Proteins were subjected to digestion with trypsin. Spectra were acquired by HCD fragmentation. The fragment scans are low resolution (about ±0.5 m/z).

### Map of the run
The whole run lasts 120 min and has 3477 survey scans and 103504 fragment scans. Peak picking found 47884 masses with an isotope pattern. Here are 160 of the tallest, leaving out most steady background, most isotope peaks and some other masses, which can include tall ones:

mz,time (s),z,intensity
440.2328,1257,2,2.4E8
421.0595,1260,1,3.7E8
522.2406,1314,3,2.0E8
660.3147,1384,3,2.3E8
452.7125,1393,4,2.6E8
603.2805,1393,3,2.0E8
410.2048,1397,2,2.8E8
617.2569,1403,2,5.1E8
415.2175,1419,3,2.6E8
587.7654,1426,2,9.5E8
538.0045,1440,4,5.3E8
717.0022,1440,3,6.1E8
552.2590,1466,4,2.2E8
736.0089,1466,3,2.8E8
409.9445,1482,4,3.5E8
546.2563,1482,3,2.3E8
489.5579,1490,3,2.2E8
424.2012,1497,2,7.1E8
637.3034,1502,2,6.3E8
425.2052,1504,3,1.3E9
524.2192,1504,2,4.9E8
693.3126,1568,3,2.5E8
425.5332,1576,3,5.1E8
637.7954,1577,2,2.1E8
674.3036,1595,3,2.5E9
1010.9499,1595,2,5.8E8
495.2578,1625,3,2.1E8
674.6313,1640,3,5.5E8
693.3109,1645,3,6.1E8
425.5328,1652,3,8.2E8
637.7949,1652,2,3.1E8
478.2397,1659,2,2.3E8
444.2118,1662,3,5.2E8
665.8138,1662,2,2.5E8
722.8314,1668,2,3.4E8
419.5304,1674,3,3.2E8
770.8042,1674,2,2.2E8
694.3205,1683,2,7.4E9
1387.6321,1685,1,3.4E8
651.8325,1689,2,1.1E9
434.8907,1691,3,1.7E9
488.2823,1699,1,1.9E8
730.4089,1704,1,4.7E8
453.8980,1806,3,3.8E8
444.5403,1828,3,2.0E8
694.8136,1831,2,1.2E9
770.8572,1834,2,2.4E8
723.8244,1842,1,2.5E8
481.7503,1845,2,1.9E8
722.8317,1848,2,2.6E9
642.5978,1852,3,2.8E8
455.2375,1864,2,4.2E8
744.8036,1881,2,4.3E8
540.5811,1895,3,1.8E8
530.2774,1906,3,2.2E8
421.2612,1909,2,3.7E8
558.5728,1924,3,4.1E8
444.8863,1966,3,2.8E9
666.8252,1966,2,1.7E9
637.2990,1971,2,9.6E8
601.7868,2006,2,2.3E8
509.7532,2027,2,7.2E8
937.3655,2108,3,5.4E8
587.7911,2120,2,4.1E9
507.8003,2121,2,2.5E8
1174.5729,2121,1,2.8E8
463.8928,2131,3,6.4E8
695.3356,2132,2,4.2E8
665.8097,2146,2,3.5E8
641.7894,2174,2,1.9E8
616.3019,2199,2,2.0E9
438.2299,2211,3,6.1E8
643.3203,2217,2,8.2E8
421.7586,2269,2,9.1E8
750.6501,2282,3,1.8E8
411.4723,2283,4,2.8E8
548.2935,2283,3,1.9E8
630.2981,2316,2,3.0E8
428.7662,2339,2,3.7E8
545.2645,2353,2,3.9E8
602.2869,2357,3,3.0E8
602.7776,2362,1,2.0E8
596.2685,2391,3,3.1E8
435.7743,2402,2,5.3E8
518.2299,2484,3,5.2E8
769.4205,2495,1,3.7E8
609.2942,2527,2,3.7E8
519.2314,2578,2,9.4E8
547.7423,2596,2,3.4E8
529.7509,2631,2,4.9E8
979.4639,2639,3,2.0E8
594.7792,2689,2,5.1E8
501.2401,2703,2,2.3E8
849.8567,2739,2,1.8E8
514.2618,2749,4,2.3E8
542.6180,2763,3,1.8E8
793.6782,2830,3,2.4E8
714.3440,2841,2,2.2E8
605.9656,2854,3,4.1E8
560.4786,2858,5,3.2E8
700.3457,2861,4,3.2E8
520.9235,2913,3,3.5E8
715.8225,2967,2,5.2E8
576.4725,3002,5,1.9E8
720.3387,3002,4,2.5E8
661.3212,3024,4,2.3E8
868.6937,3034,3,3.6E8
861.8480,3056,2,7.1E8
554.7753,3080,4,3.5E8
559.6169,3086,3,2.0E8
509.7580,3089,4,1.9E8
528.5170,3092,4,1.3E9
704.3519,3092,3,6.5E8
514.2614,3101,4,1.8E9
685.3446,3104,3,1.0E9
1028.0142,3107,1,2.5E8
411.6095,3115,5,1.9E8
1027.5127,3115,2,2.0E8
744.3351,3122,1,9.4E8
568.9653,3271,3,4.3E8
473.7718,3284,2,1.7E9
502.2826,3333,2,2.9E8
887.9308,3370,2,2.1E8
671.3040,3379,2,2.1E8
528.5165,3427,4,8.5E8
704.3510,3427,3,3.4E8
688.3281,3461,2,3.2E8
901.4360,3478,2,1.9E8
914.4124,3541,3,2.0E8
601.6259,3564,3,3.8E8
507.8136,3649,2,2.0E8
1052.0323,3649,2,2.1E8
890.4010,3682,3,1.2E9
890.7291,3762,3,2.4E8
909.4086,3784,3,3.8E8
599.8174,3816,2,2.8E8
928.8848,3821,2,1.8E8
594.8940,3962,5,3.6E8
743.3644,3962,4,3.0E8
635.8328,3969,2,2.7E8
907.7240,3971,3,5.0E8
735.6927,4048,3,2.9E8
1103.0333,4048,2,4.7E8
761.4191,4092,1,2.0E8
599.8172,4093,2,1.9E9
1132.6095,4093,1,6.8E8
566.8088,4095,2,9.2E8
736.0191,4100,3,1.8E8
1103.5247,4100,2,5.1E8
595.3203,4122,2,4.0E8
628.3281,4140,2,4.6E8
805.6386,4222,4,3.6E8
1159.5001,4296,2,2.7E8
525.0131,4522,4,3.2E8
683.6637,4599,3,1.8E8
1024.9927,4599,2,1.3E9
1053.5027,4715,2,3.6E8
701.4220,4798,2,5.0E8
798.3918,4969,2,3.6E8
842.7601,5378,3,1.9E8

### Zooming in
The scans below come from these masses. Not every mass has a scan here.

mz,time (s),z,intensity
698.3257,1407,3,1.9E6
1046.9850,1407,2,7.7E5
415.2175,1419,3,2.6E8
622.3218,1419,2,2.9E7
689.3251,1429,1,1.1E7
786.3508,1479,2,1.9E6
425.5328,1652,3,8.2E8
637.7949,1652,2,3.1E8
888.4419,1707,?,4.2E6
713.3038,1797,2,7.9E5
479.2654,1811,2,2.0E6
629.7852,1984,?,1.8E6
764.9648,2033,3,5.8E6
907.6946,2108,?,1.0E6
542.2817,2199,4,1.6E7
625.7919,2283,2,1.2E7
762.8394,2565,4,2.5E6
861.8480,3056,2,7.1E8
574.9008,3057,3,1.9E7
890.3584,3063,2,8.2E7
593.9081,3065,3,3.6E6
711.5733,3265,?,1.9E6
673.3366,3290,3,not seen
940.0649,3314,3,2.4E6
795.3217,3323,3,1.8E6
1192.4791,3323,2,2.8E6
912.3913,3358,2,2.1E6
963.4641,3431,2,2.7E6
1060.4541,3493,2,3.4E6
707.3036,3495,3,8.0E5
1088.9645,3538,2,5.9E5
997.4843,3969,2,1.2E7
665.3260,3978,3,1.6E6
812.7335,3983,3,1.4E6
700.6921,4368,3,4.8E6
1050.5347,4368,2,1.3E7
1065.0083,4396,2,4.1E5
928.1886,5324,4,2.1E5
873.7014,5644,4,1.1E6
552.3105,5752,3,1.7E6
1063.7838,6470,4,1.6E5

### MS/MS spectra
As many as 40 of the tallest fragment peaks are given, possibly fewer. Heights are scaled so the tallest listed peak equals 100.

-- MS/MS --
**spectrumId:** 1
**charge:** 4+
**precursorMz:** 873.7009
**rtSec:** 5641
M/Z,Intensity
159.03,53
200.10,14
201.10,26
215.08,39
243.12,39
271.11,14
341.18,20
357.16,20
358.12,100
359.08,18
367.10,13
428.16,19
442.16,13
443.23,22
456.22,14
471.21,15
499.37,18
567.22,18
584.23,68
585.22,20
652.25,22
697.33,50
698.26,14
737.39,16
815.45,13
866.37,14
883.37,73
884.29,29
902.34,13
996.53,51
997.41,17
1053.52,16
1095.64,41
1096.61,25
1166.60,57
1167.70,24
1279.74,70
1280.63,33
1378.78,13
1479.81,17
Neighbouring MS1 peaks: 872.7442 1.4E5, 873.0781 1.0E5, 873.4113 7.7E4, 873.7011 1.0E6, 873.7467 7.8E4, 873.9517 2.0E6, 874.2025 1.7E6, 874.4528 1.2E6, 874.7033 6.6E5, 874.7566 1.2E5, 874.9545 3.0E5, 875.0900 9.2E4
Candidate sequences:
1. LEDIQAALPDKDANSSSWATVLAVLWLHDNAK [good]
What each peak is:
ion	m/z
imm(W)	159.03
y(2)-18	200.10
y(2)-17	201.10
a(2)	215.08
b(2)	243.12
b(3)	358.12
b(3) 13C	359.08
y(7)^2+	442.16
a(4)	443.23
b(4)	471.21
y(5)-17	567.22
y(5)	584.23
y(5) 13C	585.22
b(6)-18	652.25
y(6)	697.33
y(6) 13C	698.26
y(7)-17	866.37
y(7)	883.37
y(7) 13C	884.29
y(8)	996.53
y(8) 13C	997.41
y(9)	1095.64
y(9) 13C	1096.61
y(10)	1166.60
y(10) 13C	1167.70
y(11)	1279.74
y(11) 13C	1280.63
y(12)	1378.78
y(13)	1479.81

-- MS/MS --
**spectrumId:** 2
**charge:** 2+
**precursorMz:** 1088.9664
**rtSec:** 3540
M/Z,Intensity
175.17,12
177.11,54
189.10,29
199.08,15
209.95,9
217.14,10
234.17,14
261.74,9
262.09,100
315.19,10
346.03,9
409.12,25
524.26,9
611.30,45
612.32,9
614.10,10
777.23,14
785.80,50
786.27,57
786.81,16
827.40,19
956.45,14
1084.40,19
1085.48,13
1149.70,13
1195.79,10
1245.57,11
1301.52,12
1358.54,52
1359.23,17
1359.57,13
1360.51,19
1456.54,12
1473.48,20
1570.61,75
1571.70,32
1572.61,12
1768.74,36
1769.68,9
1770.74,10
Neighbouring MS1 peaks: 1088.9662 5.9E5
Candidate sequences:
1. [+57.0215]-FGFPTPDGGC[+57.0215]QETDSTFTR [fair]
What each peak is:
ion	m/z
y(1)	175.17
a(1)	177.11
a(2)	234.17
b(2)	262.09
b(3)	409.12
y(4)	524.26
y(5)	611.30
y(5) 13C	612.32
y(14)^2+	786.27
y(7)	827.40
y(8)	956.45
y(9)	1084.40
y(9) 13C	1085.48
y(11)	1301.52
y(12)	1358.54
y(13)-17	1456.54
y(13)	1473.48
y(14)	1570.61
y(14) 13C	1571.70
y(16)	1768.74
y(16) 13C	1769.68

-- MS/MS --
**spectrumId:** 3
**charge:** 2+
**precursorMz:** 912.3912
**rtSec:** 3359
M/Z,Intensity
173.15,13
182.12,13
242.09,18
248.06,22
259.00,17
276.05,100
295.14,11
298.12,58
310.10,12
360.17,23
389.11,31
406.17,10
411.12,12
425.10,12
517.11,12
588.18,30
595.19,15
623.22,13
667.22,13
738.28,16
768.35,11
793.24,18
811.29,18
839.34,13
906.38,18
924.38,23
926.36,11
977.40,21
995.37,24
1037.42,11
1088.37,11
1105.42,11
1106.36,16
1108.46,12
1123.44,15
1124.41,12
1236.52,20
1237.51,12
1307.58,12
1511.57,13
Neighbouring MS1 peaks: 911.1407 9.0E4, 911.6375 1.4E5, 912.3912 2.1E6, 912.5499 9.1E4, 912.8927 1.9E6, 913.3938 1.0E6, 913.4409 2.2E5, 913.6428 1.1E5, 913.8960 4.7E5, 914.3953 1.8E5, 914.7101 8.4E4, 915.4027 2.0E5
Candidate sequences:
1. DC[+57.0215]LQALEDGHDTSSIY [good]
What each peak is:
ion	m/z
y(1)	182.12
a(2)	248.06
b(2)-17	259.00
b(2)	276.05
y(2)	295.14
b(3)	389.11
b(4)	517.11
b(5)	588.18
y(6)-18	667.22
y(10)-18	1105.42
y(10)	1123.44
y(10) 13C	1124.41
y(11) or b(11)-18	1236.52
y(12)	1307.58
b(14)-18	1511.57

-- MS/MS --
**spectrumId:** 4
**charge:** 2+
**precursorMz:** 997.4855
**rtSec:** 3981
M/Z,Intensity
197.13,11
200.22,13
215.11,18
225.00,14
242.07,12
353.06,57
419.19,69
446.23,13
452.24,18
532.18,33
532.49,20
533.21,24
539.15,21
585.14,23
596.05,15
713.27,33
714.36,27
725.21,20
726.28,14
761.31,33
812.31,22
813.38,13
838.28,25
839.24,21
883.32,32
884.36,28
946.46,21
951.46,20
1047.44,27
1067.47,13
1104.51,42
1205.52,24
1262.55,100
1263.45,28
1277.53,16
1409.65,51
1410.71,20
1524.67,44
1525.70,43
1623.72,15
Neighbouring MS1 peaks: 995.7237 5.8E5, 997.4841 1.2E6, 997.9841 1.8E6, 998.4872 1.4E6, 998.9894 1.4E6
Candidate sequences:
1. ELQVDFGTGTGQGGDIPFR [firm]
What each peak is:
ion	m/z
a(2)	215.11
b(2)-18	225.00
b(3)-18	353.06
y(3)	419.19
b(4)-18	452.24
y(4)	532.18
b(5)	585.14
y(7)	761.31
y(16)^2+	812.31
y(9)	946.46
y(10)	1047.44
y(11)	1104.51
y(12)	1205.52
y(13)	1262.55
y(13) 13C	1263.45
y(14)	1409.65
y(14) 13C	1410.71
y(15)	1524.67
y(15) 13C	1525.70
y(16)	1623.72

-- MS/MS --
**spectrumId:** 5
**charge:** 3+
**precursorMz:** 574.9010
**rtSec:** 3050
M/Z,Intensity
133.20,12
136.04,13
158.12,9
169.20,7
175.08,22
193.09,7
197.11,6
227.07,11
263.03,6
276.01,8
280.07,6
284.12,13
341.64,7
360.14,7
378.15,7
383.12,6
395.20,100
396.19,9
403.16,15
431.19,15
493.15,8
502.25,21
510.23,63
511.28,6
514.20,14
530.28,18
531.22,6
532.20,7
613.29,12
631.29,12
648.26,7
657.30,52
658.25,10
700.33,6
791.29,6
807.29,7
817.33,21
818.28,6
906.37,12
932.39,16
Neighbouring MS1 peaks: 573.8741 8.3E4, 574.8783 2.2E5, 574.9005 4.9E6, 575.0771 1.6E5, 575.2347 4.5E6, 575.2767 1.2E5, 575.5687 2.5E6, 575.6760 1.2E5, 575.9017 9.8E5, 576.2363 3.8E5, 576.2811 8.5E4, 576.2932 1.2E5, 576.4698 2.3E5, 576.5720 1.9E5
Candidate sequences:
1. VPEGFTC[+57.0215]DC[+57.0215]FDGYR [firm]
What each peak is:
ion	m/z
imm(Y)	136.04
y(1)-17	158.12
a(2)	169.20
y(1)	175.08
b(2)	197.11
y(3)-17	378.15
b(4)	383.12
y(3)	395.20
y(4)-17	493.15
a(5)	502.25
y(4)	510.23
y(4) 13C	511.28
b(5)	530.28
b(5) 13C	531.22
b(6)-18	613.29
b(6)	631.29
y(5)	657.30
y(5) 13C	658.25
b(7)	791.29
y(6)	817.33
y(6) 13C	818.28
b(8)	906.37
y(7)	932.39

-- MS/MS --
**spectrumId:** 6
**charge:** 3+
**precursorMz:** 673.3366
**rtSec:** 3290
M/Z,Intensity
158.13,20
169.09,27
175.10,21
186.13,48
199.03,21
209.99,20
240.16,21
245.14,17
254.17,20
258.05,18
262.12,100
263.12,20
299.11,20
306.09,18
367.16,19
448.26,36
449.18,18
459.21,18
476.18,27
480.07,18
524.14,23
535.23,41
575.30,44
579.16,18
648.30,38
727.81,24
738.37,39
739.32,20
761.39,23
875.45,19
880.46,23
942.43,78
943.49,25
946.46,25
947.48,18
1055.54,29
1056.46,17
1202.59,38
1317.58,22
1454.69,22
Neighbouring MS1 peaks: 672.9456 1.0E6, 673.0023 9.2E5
Candidate sequences:
1. KEPAHHDFLGFYVVDSR as its M+1 isotope [firm]
What each peak is:
ion	m/z
y(1)-17	158.13
y(1)	175.10
b(2)-18	240.16
y(2)-17	245.14
b(2)	258.05
y(2)	262.12
y(4)-17	459.21
y(4)	476.18
a(5)	535.23
y(5)	575.30
y(12)^2+	727.81
y(6)	738.37
y(6) 13C	739.32
y(15)^2+	880.46
y(8)	942.43
y(8) 13C	943.49
y(9)	1055.54
y(9) 13C	1056.46
y(10)	1202.59
y(11)	1317.58
y(12)	1454.69

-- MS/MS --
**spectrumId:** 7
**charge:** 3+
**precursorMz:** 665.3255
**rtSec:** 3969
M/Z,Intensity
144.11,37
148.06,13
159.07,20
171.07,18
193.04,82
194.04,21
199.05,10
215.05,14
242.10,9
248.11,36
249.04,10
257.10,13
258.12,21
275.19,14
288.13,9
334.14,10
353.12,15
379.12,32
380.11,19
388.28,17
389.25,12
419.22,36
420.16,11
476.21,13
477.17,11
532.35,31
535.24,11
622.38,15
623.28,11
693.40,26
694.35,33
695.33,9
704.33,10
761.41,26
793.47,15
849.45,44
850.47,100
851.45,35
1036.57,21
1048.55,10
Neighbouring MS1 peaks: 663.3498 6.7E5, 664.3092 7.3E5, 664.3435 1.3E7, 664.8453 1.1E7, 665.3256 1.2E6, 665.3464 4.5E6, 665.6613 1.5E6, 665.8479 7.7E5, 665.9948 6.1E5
Same neutral mass as scan 4, at another charge and at about the same time. Shared peaks include that scan's y(3), y(4) and y(7).
Candidate sequences:
1. ELQVDFGTGTGQGGDIPFR [good]
What each peak is:
ion	m/z
a(2)	215.05
b(3)-18 or y(6)^2+	353.12
y(3)	419.22
y(3) 13C	420.16
y(4)	532.35
y(6)	704.33
y(7)	761.41
b(10)	1048.55

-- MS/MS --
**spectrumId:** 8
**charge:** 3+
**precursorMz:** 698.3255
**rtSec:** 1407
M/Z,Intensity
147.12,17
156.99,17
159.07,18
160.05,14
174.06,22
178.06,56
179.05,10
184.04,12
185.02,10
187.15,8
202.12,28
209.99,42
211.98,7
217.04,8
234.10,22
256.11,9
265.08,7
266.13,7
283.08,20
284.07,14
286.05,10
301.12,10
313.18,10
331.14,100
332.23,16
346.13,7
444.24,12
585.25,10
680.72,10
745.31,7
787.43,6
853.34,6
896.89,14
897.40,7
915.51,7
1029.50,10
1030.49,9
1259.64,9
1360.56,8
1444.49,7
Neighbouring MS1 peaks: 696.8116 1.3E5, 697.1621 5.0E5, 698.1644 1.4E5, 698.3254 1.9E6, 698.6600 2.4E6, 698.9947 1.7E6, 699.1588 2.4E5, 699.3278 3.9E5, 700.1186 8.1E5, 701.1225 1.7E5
Candidate sequences:
1. NSVSSEETDDNKQNTLPSK [firm]
What each peak is:
ion	m/z
y(1)	147.12
a(2)	174.06
b(2)-18	184.04
b(2)	202.12
y(2)-17	217.04
y(2)	234.10
b(3)-18	283.08
b(3)	301.12
y(3)-18	313.18
y(3)	331.14
y(4)	444.24
y(12)^2+	680.72
y(13)^2+	745.31
y(7)	787.43
y(15)^2+	853.34
y(16)^2+	896.89
y(8)	915.51
y(9)	1029.50
y(11)	1259.64
y(12)	1360.56

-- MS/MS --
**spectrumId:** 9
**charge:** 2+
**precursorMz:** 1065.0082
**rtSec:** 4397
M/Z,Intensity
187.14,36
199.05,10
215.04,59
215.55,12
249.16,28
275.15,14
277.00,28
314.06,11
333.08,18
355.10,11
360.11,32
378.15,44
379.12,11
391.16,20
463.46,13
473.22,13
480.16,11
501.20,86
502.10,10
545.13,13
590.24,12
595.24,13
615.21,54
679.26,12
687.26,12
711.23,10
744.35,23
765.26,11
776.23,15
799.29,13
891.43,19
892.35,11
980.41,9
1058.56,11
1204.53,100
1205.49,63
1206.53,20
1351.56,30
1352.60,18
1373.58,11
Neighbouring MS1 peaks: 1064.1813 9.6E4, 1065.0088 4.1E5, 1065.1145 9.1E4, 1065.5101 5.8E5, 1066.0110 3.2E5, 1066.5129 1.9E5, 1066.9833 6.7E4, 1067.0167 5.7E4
Candidate sequences:
1. TLYLADTFPTDFENPEGAK [good]
What each peak is:
ion	m/z
a(2)	187.14
b(2)	215.04
y(3)	275.15
b(3)-18	360.11
b(3)	378.15
b(3) 13C	379.12
b(4)-18	473.22
y(5)	501.20
y(5) 13C	502.10
y(6)	615.21
y(7)	744.35
y(8)	891.43
y(8) 13C	892.35
y(11)	1204.53
y(11) 13C	1205.49
y(12)	1351.56
y(12) 13C	1352.60

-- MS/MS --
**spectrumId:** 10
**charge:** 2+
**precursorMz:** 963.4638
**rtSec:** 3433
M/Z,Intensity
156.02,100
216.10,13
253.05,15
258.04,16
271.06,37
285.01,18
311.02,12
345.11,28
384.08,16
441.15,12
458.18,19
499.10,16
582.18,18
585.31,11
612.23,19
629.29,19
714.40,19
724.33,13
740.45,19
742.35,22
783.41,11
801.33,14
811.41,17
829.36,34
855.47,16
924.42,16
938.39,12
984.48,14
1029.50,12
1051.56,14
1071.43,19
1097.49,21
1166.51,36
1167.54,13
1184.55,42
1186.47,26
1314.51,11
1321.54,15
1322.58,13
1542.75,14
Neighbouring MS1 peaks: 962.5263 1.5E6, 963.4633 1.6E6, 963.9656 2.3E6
Candidate sequences:
1. LSQEFHSLEDKLDLDH [firm]
What each peak is:
ion	m/z
y(1)	156.02
y(2)-18	253.05
y(2)	271.06
b(3)-18	311.02
y(3)	384.08
b(4)-17	441.15
b(4)	458.18
y(4)	499.10
y(5)	612.23
a(6) or b(12)^2+	714.40
b(6)-18	724.33
y(6)	740.45
b(6)	742.35
a(7)	801.33
b(7)-18	811.41
b(7)	829.36
y(7)	855.47
b(8)-18	924.42
y(8)	984.48
b(9)	1071.43
y(9)	1097.49
y(10)-18	1166.51
y(10)	1184.55
b(10)	1186.47
b(11)	1314.51
y(11)	1321.54
y(11) 13C	1322.58
b(13)	1542.75

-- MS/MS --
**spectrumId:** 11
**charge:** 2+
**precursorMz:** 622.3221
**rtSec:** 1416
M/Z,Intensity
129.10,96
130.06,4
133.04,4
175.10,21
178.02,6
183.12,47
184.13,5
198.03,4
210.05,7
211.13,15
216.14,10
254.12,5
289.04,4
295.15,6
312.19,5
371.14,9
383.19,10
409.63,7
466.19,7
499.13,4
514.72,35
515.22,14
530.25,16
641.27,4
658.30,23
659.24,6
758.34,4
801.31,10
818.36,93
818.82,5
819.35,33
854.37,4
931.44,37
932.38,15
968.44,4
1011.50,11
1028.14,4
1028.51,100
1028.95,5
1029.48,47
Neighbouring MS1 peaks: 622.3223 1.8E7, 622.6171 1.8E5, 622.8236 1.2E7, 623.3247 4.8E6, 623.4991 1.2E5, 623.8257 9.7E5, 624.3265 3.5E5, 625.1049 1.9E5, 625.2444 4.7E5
Candidate sequences:
1. SKPIC[+57.0215]QFAHR [firm]
What each peak is:
ion	m/z
y(1)	175.10
b(2)-18	198.03
b(2)	216.14
y(2)	312.19
y(3)	383.19
y(6)^2+	409.63
y(7)^2+	466.19
y(8)^2+	514.72
y(4)	530.25
y(5)-17	641.27
y(5)	658.30
y(5) 13C	659.24
y(6)-17	801.31
y(6)	818.36
y(7)	931.44
y(8)-17	1011.50
y(8)	1028.51

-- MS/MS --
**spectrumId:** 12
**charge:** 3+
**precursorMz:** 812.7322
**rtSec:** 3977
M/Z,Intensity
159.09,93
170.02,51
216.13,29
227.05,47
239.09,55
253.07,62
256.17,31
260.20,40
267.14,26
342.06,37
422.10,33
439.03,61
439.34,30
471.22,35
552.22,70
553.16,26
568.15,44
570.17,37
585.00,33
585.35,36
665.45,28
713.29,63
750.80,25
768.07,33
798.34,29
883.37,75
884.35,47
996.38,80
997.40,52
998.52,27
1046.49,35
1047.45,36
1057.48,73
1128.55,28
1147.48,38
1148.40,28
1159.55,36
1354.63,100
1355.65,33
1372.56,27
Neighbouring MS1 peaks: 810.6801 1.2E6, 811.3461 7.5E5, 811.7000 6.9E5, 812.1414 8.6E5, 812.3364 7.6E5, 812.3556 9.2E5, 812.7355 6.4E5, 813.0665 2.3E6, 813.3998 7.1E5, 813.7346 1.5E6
Candidate sequences:
1. WPPEDEISKPEAPEDIDLDLK [tentative]
What each peak is:
ion	m/z
imm(W)	159.09
a(2)	256.17
y(2)	260.20
b(2)-17	267.14
y(20)^3+	750.80
y(9)	1057.48
y(10)	1128.55
y(12)	1354.63
y(12) 13C	1355.65

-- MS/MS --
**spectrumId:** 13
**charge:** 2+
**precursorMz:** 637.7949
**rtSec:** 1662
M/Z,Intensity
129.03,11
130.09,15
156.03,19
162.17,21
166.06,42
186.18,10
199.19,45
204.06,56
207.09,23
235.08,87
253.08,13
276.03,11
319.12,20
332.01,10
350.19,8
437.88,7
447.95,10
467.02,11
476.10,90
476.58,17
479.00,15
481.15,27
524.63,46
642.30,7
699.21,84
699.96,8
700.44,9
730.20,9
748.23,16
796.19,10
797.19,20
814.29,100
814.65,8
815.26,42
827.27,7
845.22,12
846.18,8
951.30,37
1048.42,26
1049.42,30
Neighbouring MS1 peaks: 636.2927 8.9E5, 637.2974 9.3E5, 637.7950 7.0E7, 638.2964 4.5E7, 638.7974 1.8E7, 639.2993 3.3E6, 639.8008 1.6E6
Candidate sequences:
1. LIPHN[+0.9840]GYC[+57.0215]DGK [firm]
What each peak is:
ion	m/z
y(1)-18	129.03
y(1)-17	130.09
a(2)	199.19
y(2)	204.06
y(3)	319.12
y(6)^2+	350.19
y(8)^2+	476.10
y(4)	479.00
y(9)^2+	524.63
y(5)	642.30
y(6)	699.21
y(7)-18	796.19
y(7)-17	797.19
y(7)	814.29
y(8)	951.30
y(9)	1048.42

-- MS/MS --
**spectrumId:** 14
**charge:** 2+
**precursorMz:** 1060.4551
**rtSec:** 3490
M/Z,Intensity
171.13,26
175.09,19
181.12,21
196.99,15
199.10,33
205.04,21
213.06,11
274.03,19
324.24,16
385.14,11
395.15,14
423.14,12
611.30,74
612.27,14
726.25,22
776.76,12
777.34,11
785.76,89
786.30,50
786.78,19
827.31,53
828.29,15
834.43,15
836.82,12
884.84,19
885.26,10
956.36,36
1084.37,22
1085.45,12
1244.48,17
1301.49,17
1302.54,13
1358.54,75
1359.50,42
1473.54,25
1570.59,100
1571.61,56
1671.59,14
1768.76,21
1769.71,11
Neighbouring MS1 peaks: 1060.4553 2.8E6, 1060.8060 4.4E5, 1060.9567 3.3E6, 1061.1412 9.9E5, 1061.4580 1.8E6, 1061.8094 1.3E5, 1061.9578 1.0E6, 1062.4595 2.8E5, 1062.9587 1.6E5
Candidate sequences:
1. FGFPTPDGGC[+57.0215]QETDSTFTR [firm]
What each peak is:
ion	m/z
y(1)	175.09
b(2)	205.04
a(3)	324.24
y(3)	423.14
y(5)	611.30
y(5) 13C	612.27
y(6)	726.25
y(14)-18^2+	776.76
y(14)^2+	785.76
y(7)	827.31
y(7) 13C	828.29
y(15)^2+	836.82
y(16)^2+	884.84
y(8)	956.36
y(9)	1084.37
y(9) 13C	1085.45
y(10)	1244.48
y(11)	1301.49
y(11) 13C	1302.54
y(12)	1358.54
y(12) 13C	1359.50
y(13)	1473.54
y(14)	1570.59
y(14) 13C	1571.61
y(15)	1671.59
y(16)	1768.76
y(16) 13C	1769.71

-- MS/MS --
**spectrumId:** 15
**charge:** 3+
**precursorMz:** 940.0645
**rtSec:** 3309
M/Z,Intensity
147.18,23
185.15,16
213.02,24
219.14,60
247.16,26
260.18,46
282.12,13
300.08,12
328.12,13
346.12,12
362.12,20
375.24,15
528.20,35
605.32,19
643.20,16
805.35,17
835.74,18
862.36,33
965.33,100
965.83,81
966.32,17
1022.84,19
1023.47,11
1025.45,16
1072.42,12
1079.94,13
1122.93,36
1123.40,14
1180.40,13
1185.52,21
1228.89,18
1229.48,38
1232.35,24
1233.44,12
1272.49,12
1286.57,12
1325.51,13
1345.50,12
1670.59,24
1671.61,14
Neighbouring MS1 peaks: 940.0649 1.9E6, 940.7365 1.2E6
Candidate sequences:
1. VFDPDSLDPDRC[+57.0215]ESC[+57.0215]YGAETEDIK [firm]
What each peak is:
ion	m/z
y(1)	147.18
a(2)	219.14
b(2)	247.16
y(2)	260.18
b(3)	362.12
y(3)	375.24
y(5)	605.32
b(6)-18	643.20
y(7)	805.35
y(8)	862.36
y(16)^2+	965.33
y(17)^2+	1022.84
y(9)	1025.45
y(18)^2+	1079.94
y(19)^2+	1122.93
y(20)^2+	1180.40
y(10)	1185.52
y(21)^2+	1229.48
y(11)	1272.49
y(22)^2+	1286.57

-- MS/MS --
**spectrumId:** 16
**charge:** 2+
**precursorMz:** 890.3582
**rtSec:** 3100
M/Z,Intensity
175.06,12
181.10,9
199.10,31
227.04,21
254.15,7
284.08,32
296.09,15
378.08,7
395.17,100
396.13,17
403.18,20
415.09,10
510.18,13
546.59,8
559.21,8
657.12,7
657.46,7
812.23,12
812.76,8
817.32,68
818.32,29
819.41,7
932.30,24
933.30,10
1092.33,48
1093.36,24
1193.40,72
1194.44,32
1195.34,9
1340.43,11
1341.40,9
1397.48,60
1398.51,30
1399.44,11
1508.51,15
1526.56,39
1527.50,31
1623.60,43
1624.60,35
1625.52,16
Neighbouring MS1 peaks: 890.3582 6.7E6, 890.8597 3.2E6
Compared with scan 5, the neutral mass is about 57.02 Da heavier. Recurring here: that scan's y(1), y(3), y(4), y(5), y(6) and y(7). Moved by the same mass: scan 5's b(2) to 254.15.
Candidate sequences:
1. [+57.0215]-VPEGFTC[+57.0215]DC[+57.0215]FDGYR [fair]
What each peak is:
ion	m/z
y(1)	175.06
b(2)	254.15
y(3)-17	378.08
y(3)	395.17
y(3) 13C	396.13
y(4)	510.18
y(8)^2+	546.59
a(5)	559.21
y(5)	657.12
y(13)^2+	812.23
y(6)	817.32
y(6) 13C	818.32
y(7)	932.30
y(7) 13C	933.30
y(8)	1092.33
y(8) 13C	1093.36
y(9)	1193.40
y(9) 13C	1194.44
y(10)	1340.43
y(10) 13C	1341.40
y(11)	1397.48
y(11) 13C	1398.51
y(12)-18	1508.51
y(12)	1526.56
y(12) 13C	1527.50
y(13)	1623.60
y(13) 13C	1624.60

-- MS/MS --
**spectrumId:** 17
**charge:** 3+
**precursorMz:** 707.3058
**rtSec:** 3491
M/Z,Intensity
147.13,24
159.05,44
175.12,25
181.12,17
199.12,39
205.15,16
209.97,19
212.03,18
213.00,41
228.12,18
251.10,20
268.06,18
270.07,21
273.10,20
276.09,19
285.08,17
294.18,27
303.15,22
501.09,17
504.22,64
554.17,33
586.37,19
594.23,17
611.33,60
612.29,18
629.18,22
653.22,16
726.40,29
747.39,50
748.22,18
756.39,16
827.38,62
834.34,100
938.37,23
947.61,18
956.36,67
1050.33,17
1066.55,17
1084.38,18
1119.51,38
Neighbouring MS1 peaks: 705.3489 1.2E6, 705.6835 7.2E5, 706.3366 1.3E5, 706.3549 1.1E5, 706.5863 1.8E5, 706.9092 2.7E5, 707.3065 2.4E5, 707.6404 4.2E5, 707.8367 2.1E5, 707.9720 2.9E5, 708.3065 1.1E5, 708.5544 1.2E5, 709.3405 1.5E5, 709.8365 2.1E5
Same neutral mass as scan 14, in a different charge state and at about the same time. Shared peaks include scan 14's b(2), y(1), y(5), y(6), y(7), y(8) and y(9).
Candidate sequences:
1. FGFPTPDGGC[+57.0215]QETDSTFTR [firm]
What each peak is:
ion	m/z
y(1)	175.12
b(2)	205.15
y(3)^2+	212.03
y(2)	276.09
y(5)-17	594.23
y(5)	611.33
y(5) 13C	612.29
y(6)	726.40
y(7)	827.38
y(8)-18	938.37
y(8)	956.36
y(9)	1084.38

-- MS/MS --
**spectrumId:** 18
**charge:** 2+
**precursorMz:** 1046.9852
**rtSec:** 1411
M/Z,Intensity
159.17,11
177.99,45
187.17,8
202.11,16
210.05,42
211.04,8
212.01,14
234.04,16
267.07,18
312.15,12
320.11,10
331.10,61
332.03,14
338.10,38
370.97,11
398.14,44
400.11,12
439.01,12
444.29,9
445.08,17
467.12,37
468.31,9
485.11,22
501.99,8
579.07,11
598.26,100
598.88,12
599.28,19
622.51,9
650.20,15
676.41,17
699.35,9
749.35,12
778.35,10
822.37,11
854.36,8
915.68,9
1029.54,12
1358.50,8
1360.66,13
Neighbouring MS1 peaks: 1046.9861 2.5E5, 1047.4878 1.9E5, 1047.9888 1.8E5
Same neutral mass as scan 8, at another charge and at about the same time. Shared peaks include that scan's b(2), y(2), y(3), y(4), y(8), y(9) and y(12).
Candidate sequences:
1. NSVSSEETDDNKQNTLPSK [good]
What each peak is:
ion	m/z
b(2)	202.11
y(2)	234.04
y(3)	331.10
b(4)-17	370.97
y(4)	444.29
y(8)	915.68
y(9)	1029.54
y(12)	1360.66

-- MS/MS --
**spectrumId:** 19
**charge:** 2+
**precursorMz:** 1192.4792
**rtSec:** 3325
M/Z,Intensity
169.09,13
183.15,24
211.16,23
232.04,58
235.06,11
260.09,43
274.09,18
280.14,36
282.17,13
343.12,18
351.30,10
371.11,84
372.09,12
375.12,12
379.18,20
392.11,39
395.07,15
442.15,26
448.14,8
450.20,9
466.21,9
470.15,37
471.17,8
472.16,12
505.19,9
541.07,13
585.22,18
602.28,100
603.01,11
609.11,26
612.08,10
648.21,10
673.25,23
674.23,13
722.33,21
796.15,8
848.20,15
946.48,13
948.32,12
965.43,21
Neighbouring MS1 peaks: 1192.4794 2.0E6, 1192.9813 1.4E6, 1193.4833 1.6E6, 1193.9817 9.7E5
Candidate sequences:
1. M[+15.9949]SC[+57.0215]VDINEC[+57.0215]DEAEAAAPLC[+57.0215]VN [firm]
What each peak is:
ion	m/z
y(2)	232.04
b(2)	235.06
y(3)-17	375.12
y(3)	392.11
b(3)	395.07
a(4)	466.21
y(4)	505.19
y(5)-17	585.22
y(5)	602.28
b(5)	609.11
y(6)	673.25
y(6) 13C	674.23
b(6)	722.33
b(8)-17	948.32
b(8)	965.43

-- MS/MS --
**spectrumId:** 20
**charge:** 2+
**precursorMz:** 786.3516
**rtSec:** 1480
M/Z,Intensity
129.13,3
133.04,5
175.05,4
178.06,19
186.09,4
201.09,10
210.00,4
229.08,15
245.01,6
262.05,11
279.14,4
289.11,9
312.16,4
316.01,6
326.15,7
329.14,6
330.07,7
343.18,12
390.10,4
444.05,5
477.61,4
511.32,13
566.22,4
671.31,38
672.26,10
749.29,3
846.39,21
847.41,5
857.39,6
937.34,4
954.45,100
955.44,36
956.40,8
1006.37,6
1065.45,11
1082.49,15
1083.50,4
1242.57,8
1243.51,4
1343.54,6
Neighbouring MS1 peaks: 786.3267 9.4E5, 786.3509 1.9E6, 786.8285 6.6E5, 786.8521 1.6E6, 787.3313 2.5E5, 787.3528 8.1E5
Candidate sequences:
1. VETC[+57.0215]QPADC[+57.0215]PAPAR [firm]
What each peak is:
ion	m/z
y(1)	175.05
a(2)	201.09
b(2)	229.08
b(3)-18	312.16
y(3)-17	326.15
b(3)	330.07
y(3)	343.18
y(9)^2+	477.61
y(5)	511.32
y(6)	671.31
y(6) 13C	672.26
y(8)	857.39
y(9)-17	937.34
y(9)	954.45
y(9) 13C	955.44
y(10)-17	1065.45
y(10)	1082.49
y(10) 13C	1083.50
y(11)	1242.57
y(11) 13C	1243.51
y(12)	1343.54

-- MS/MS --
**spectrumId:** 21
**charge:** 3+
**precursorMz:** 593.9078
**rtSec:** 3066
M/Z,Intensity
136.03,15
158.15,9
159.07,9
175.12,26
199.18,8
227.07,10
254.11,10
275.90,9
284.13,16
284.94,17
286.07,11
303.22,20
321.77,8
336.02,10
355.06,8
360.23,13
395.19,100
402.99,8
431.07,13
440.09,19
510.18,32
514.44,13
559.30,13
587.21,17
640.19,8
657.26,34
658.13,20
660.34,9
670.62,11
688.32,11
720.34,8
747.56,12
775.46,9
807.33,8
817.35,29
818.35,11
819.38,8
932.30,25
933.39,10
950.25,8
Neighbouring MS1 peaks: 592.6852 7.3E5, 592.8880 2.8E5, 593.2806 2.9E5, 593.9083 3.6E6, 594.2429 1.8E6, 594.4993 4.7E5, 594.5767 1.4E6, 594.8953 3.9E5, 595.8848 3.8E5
Compared with scan 5, the neutral mass is about 57.02 Da heavier. The peaks in common include scan 5's y(1), y(3), y(4), y(5), y(6) and y(7). Moved by the same mass: that scan's b(2) to 254.11, b(4) to 440.09, b(5) to 587.21, b(6) to 688.32.
Candidate sequences:
1. [+57.0215]-VPEGFTC[+57.0215]DC[+57.0215]FDGYR [fair]
What each peak is:
ion	m/z
imm(Y)	136.03
y(1)	175.12
b(2)	254.11
a(3)	355.06
y(3)	395.19
b(4)	440.09
y(4)	510.18
a(5)	559.30
b(5)	587.21
y(5)-17	640.19
y(5)	657.26
a(6)	660.34
y(10)^2+	670.62
b(6)	688.32
y(6)	817.35
y(6) 13C	818.35
y(7)	932.30
y(7) 13C	933.39

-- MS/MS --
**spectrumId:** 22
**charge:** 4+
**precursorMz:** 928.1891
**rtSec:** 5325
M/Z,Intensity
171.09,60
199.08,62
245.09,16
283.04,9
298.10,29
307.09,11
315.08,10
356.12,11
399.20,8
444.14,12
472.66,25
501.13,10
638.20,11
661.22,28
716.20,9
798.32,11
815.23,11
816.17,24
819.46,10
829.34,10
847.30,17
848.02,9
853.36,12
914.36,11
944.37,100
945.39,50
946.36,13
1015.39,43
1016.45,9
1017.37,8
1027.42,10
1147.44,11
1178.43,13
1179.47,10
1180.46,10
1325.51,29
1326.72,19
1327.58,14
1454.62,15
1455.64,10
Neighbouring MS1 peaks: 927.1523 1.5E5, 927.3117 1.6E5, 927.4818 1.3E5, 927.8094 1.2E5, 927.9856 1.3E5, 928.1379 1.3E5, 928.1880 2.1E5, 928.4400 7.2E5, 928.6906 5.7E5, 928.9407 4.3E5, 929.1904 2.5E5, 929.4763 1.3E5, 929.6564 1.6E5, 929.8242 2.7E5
Candidate sequences:
1. VVVAENFDEIVNNEDKDVLIEFYAPWC[+57.0215]GHC[+57.0215]K [good]
What each peak is:
ion	m/z
a(2)	171.09
b(2)	199.08
b(3)	298.10
y(2)	307.09
y(3)	444.14
y(7)^2+	472.66
y(4)	501.13
y(5)	661.22
y(6)-18	829.34
y(6)	847.30
y(7)	944.37
y(7) 13C	945.39
y(8)	1015.39
y(8) 13C	1016.45
y(9)	1178.43
y(9) 13C	1179.47
y(10)	1325.51
y(11)	1454.62
y(11) 13C	1455.64

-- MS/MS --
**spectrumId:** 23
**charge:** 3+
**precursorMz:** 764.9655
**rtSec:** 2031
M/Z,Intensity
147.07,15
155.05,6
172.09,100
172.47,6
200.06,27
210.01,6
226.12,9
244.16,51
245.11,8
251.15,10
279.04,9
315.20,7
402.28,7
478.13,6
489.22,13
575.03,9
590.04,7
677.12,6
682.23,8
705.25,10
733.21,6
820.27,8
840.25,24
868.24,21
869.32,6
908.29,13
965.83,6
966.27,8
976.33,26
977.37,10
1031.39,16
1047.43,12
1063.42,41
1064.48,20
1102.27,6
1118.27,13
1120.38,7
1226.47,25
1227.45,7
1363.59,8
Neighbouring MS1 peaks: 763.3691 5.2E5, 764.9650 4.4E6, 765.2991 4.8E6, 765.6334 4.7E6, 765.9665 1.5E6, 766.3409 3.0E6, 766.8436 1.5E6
Candidate sequences:
1. [+57.0215]-AAYDYC[+57.0215]EHYSPDC[+57.0215]DSSAPK [fair]
What each peak is:
ion	m/z
y(1)	147.07
a(2)	172.09
b(2)	200.06
y(2)-18	226.12
y(2)	244.16
y(3)	315.20
y(4)	402.28
b(4)	478.13
y(5)	489.22
y(12)^2+	682.23
y(15)^2+	908.29
y(16)^2+	966.27
y(9)	976.33
y(9) 13C	977.37
y(17)^2+	1047.43
y(10)	1063.42
y(10) 13C	1064.48
y(11)	1226.47
y(11) 13C	1227.45
y(12)	1363.59

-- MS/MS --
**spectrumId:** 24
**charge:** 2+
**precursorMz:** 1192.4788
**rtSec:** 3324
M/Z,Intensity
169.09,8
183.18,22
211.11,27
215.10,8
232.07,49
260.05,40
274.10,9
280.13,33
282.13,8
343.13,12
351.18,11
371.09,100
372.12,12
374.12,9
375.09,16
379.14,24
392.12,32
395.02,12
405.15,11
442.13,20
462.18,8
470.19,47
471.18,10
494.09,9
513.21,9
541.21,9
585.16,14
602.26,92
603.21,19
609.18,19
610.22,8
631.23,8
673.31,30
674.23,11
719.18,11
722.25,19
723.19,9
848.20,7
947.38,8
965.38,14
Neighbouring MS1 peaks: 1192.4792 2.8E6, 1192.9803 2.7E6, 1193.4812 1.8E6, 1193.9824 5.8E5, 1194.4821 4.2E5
Same precursor as scan 19 and at about the same time. Recurring here: that scan's b(3), b(5), b(6), b(8), y(2), y(3), y(5) and y(6).
Candidate sequences:
1. M[+15.9949]SC[+57.0215]VDINEC[+57.0215]DEAEAAAPLC[+57.0215]VN [good]
What each peak is:
ion	m/z
y(2)-17	215.10
y(2)	232.07
y(3)-18	374.12
y(3)-17	375.09
y(3)	392.12
b(3)	395.02
b(4)	494.09
y(5)-17	585.16
y(5)	602.26
y(5) 13C	603.21
b(5)	609.18
b(5) 13C	610.22
y(6)	673.31
y(6) 13C	674.23
b(6)	722.25
b(6) 13C	723.19
b(8)-18	947.38
b(8)	965.38

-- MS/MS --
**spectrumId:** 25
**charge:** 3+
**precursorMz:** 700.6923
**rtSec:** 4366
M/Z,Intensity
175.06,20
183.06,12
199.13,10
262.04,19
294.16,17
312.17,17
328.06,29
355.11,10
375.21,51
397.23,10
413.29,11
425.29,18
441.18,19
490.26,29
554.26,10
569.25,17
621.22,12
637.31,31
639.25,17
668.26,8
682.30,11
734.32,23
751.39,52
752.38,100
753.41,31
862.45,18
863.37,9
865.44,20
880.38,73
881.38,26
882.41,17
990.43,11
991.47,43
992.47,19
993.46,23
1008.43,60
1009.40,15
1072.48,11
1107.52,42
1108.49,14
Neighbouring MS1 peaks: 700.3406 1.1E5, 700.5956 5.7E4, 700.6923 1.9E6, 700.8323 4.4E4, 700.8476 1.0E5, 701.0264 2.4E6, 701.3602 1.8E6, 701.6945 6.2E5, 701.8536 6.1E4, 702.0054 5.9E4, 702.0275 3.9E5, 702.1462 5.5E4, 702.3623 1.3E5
Candidate sequences:
1. LPTLPDDIQVQENFDLSR [firm]
What each peak is:
ion	m/z
y(1)	175.06
a(2)	183.06
y(2)	262.04
b(3)-18	294.16
b(3)	312.17
y(3)	375.21
a(4)	397.23
b(4)	425.29
y(4)	490.26
y(9)^2+	554.26
y(5) or b(6)	637.31
b(7)-18 or y(6)-17	734.32
y(6)	751.39
b(7)	752.38
b(7) 13C	753.41
y(7)-18	862.45
b(8)	865.44
y(7)	880.38
y(7) 13C	881.38
y(8)-18	990.43
y(8)-17	991.47
y(8)-17 13C	992.47
b(9)	993.46
y(8)	1008.43
y(8) 13C	1009.40
y(9)	1107.52
y(9) 13C	1108.49

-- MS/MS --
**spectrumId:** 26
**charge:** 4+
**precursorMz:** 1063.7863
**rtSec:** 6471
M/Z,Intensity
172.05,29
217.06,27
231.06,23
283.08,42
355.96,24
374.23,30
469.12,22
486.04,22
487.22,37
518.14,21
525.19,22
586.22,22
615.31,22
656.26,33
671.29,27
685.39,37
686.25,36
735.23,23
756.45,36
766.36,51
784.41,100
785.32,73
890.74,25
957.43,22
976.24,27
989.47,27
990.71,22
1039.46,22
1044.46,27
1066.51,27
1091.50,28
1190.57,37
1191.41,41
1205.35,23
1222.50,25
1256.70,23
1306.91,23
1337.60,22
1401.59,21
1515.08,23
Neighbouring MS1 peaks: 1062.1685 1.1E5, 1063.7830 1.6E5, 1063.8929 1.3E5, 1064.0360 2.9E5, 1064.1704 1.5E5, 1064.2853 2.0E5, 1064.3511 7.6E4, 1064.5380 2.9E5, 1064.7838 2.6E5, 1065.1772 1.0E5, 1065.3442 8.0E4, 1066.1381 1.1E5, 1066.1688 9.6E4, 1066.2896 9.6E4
Candidate sequences:
1. LHTDAFVPGQPFELQFLVLENEYQVFVNNKPIC[+57.0215]QFA [good]
What each peak is:
ion	m/z
y(4)	525.19
b(12)^2+	656.26
b(6)	685.39
y(6)	735.23
b(7)-18	766.36
b(7)	784.41
b(10)	1066.51
y(9)	1091.50
y(10)	1190.57
y(11)	1337.60

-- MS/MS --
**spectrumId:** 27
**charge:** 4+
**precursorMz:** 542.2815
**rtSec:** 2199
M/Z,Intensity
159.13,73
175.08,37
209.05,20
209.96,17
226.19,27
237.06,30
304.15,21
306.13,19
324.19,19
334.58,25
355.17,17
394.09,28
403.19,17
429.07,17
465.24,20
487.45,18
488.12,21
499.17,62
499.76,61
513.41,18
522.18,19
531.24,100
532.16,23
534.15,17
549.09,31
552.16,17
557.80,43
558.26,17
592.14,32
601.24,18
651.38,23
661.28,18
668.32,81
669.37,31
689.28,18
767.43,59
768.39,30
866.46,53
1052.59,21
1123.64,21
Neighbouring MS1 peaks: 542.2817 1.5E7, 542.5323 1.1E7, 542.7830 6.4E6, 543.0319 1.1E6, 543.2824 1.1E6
Candidate sequences:
1. SVHVEHPQEASVVVHQVER [firm]
What each peak is:
ion	m/z
a(2)	159.13
y(1)	175.08
y(2)	304.15
b(3)-18	306.13
b(3)	324.19
y(5)^2+	334.58
y(3)	403.19
b(9)^2+	522.18
y(4)	531.24
y(4) 13C	532.16
b(5)	552.16
b(10)^2+	557.80
b(11)^2+	601.24
a(6)	661.28
y(5)	668.32
y(5) 13C	669.37
b(6)	689.28
y(6)	767.43
y(7)	866.46
y(9)	1052.59
y(10)	1123.64

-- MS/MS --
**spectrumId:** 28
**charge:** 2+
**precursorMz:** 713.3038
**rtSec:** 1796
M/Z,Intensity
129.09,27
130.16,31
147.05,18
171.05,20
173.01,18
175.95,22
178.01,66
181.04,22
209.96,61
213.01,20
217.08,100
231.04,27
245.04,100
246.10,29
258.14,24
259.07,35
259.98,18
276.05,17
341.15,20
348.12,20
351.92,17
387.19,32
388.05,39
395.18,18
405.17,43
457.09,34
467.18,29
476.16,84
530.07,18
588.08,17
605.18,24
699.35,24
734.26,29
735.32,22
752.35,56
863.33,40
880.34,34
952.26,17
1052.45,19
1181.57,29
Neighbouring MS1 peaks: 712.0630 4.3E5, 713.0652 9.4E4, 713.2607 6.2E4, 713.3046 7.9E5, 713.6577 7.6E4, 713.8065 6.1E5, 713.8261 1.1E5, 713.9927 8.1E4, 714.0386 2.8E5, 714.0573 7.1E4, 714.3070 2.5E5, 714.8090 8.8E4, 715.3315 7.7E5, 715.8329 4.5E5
Candidate sequences:
1. DEETAQFEAEEK [firm]
What each peak is:
ion	m/z
y(1)-18	129.09
y(1)	147.05
a(2)	217.08
b(2)	245.04
y(2)-18	258.14
y(2)-17	259.07
y(2)	276.05
y(3)-18	387.19
y(3)	405.17
b(4)-18	457.09
y(8)-18^2+	467.18
y(4)	476.16
y(5)	605.18
y(6)-18	734.26
y(6)	752.35
y(7)-17	863.33
y(7)	880.34
y(9)	1052.45
y(10)	1181.57

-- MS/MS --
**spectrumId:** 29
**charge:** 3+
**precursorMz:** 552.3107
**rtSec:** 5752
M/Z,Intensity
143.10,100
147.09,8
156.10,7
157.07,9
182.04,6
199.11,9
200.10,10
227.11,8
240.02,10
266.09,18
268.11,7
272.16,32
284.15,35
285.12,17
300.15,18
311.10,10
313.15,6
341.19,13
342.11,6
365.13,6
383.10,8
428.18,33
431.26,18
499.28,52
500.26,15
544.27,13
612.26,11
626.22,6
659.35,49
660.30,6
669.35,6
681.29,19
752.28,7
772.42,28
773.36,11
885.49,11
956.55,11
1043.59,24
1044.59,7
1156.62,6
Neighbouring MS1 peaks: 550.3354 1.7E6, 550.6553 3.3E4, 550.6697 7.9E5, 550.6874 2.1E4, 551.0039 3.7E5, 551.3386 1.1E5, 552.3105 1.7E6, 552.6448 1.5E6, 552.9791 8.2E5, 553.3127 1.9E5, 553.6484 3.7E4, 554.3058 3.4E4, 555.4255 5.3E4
Candidate sequences:
1. [+57.0215]-LEQAISALIDLFHK [fair]
What each peak is:
ion	m/z
a(1)	143.10
y(1)	147.09
y(2)-18	266.09
a(2)	272.16
y(2)	284.15
b(2)	300.15
b(3)	428.18
y(3)	431.26
b(4)	499.28
b(4) 13C	500.26
y(4)	544.27
b(5)	612.26
y(5)	659.35
y(5) 13C	660.30
y(12)-18^2+	669.35
b(6)-18	681.29
y(6)	772.42
y(6) 13C	773.36
y(7)	885.49
y(8)	956.55
y(9)	1043.59
y(9) 13C	1044.59
y(10)	1156.62

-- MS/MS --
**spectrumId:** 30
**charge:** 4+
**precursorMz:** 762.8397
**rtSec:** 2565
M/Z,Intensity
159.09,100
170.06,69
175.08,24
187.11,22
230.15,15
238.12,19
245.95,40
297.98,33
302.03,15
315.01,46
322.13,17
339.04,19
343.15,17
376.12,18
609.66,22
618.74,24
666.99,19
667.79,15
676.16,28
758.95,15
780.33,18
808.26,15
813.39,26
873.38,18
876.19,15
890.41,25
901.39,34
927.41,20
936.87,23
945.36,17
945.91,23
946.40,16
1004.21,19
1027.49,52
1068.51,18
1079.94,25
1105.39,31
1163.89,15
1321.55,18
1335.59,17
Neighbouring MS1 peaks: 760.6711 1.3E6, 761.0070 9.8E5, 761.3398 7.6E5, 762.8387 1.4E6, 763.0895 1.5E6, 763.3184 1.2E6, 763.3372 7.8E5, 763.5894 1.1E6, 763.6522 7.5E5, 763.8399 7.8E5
Candidate sequences:
1. SSWQEGDTYAC[+57.0215]VVMH[+57.0215]EALHNHYTQK [speculative]
2. SSWQEGDTYAC[+57.0215]VVM[+57.0215]HEALHNHYTQK [speculative]
Localization is not certain.
What each peak is under the best match:
ion	m/z
imm(W)	159.09
b(2)	175.08
b(3)-18	343.15
y(3)	376.12
y(5)	676.16
b(14)^2+	808.26
b(8)-18 or y(14)-18^2+	873.38
y(7)	927.41
y(17)^2+	1079.94
y(22)-18^2+	1335.59

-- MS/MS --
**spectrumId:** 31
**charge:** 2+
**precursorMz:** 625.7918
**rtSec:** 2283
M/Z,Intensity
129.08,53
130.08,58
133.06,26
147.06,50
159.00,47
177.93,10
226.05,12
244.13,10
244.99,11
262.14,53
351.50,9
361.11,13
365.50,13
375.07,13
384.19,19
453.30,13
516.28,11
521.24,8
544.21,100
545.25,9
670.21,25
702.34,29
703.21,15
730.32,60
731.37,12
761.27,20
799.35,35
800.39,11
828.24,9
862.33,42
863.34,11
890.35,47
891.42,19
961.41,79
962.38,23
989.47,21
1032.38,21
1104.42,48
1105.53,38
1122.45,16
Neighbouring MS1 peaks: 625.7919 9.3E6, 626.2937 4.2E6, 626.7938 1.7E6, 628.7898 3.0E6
Candidate sequences:
1. [+57.0215]-RGIC[+57.0215]WC[+57.0215]VDK [tentative]
What each peak is:
ion	m/z
y(1)-18	129.08
y(1)-17	130.08
y(1)	147.06
imm(W)	159.00
y(2)-18	244.13
y(2)-17	244.99
y(2)	262.14
y(3)	361.11
b(3)	384.19
a(4)	516.28
y(4)	521.24
b(4)	544.21
b(4) 13C	545.25
a(5)	702.34
b(5)	730.32
b(5) 13C	731.37
b(6)	890.35
b(6) 13C	891.42
b(7)	989.47
b(8)	1104.42
b(8) 13C	1105.53

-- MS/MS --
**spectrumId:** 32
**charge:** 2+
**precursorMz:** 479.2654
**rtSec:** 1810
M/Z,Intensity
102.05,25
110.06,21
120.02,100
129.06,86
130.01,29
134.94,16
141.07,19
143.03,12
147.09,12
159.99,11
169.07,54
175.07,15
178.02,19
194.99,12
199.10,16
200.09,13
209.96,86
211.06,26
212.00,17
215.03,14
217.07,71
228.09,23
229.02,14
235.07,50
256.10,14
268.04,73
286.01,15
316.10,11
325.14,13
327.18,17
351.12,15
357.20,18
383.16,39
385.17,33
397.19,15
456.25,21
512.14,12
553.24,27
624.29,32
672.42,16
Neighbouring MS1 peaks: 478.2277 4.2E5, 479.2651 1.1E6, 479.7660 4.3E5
Candidate sequences:
1. VKVEPAVDT [firm]
What each peak is:
ion	m/z
y(1)-18	102.05
y(1)	120.02
y(2)-18	217.07
b(2)	228.09
y(2)	235.07
y(3)-18	316.10
b(3)	327.18
b(4)	456.25
b(5)	553.24
b(6)	624.29

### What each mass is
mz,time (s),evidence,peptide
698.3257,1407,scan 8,NSVSSEETDDNKQNTLPSK
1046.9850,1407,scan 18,NSVSSEETDDNKQNTLPSK
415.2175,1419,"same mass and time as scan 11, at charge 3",SKPIC[+57.0215]QFAHR
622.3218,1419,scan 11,SKPIC[+57.0215]QFAHR
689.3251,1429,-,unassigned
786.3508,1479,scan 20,VETC[+57.0215]QPADC[+57.0215]PAPAR
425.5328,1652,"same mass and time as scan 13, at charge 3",LIPHN[+0.9840]GYC[+57.0215]DGK
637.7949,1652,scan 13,LIPHN[+0.9840]GYC[+57.0215]DGK
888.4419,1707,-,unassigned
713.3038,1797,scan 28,DEETAQFEAEEK
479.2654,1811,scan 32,VKVEPAVDT
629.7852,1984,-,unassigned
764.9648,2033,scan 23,[+57.0215]-AAYDYC[+57.0215]EHYSPDC[+57.0215]DSSAPK (uncertain)
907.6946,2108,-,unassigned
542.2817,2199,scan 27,SVHVEHPQEASVVVHQVER
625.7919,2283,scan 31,[+57.0215]-RGIC[+57.0215]WC[+57.0215]VDK (only a guess)
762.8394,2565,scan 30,SSWQEGDTYAC[+57.0215]VVMH[+57.0215]EALHNHYTQK (only a guess)
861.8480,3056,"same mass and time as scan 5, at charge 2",VPEGFTC[+57.0215]DC[+57.0215]FDGYR
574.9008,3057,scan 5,VPEGFTC[+57.0215]DC[+57.0215]FDGYR
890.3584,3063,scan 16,[+57.0215]-VPEGFTC[+57.0215]DC[+57.0215]FDGYR (uncertain)
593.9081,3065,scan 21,[+57.0215]-VPEGFTC[+57.0215]DC[+57.0215]FDGYR (uncertain)
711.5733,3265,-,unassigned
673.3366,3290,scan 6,KEPAHHDFLGFYVVDSR as its M+1 isotope
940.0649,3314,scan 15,VFDPDSLDPDRC[+57.0215]ESC[+57.0215]YGAETEDIK
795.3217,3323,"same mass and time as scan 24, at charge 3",M[+15.9949]SC[+57.0215]VDINEC[+57.0215]DEAEAAAPLC[+57.0215]VN
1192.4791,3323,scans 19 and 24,M[+15.9949]SC[+57.0215]VDINEC[+57.0215]DEAEAAAPLC[+57.0215]VN
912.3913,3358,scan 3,DC[+57.0215]LQALEDGHDTSSIY
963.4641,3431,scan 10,LSQEFHSLEDKLDLDH
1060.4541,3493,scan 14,FGFPTPDGGC[+57.0215]QETDSTFTR
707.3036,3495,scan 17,FGFPTPDGGC[+57.0215]QETDSTFTR
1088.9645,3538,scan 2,[+57.0215]-FGFPTPDGGC[+57.0215]QETDSTFTR (uncertain)
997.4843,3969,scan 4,ELQVDFGTGTGQGGDIPFR
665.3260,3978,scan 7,ELQVDFGTGTGQGGDIPFR
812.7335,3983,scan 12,WPPEDEISKPEAPEDIDLDLK (uncertain)
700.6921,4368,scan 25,LPTLPDDIQVQENFDLSR
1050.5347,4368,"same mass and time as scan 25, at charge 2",LPTLPDDIQVQENFDLSR
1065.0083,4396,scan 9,TLYLADTFPTDFENPEGAK
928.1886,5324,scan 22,VVVAENFDEIVNNEDKDVLIEFYAPWC[+57.0215]GHC[+57.0215]K
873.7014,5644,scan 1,LEDIQAALPDKDANSSSWATVLAVLWLHDNAK
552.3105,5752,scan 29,[+57.0215]-LEQAISALIDLFHK (uncertain)
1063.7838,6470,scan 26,LHTDAFVPGQPFELQFLVLENEYQVFVNNKPIC[+57.0215]QFA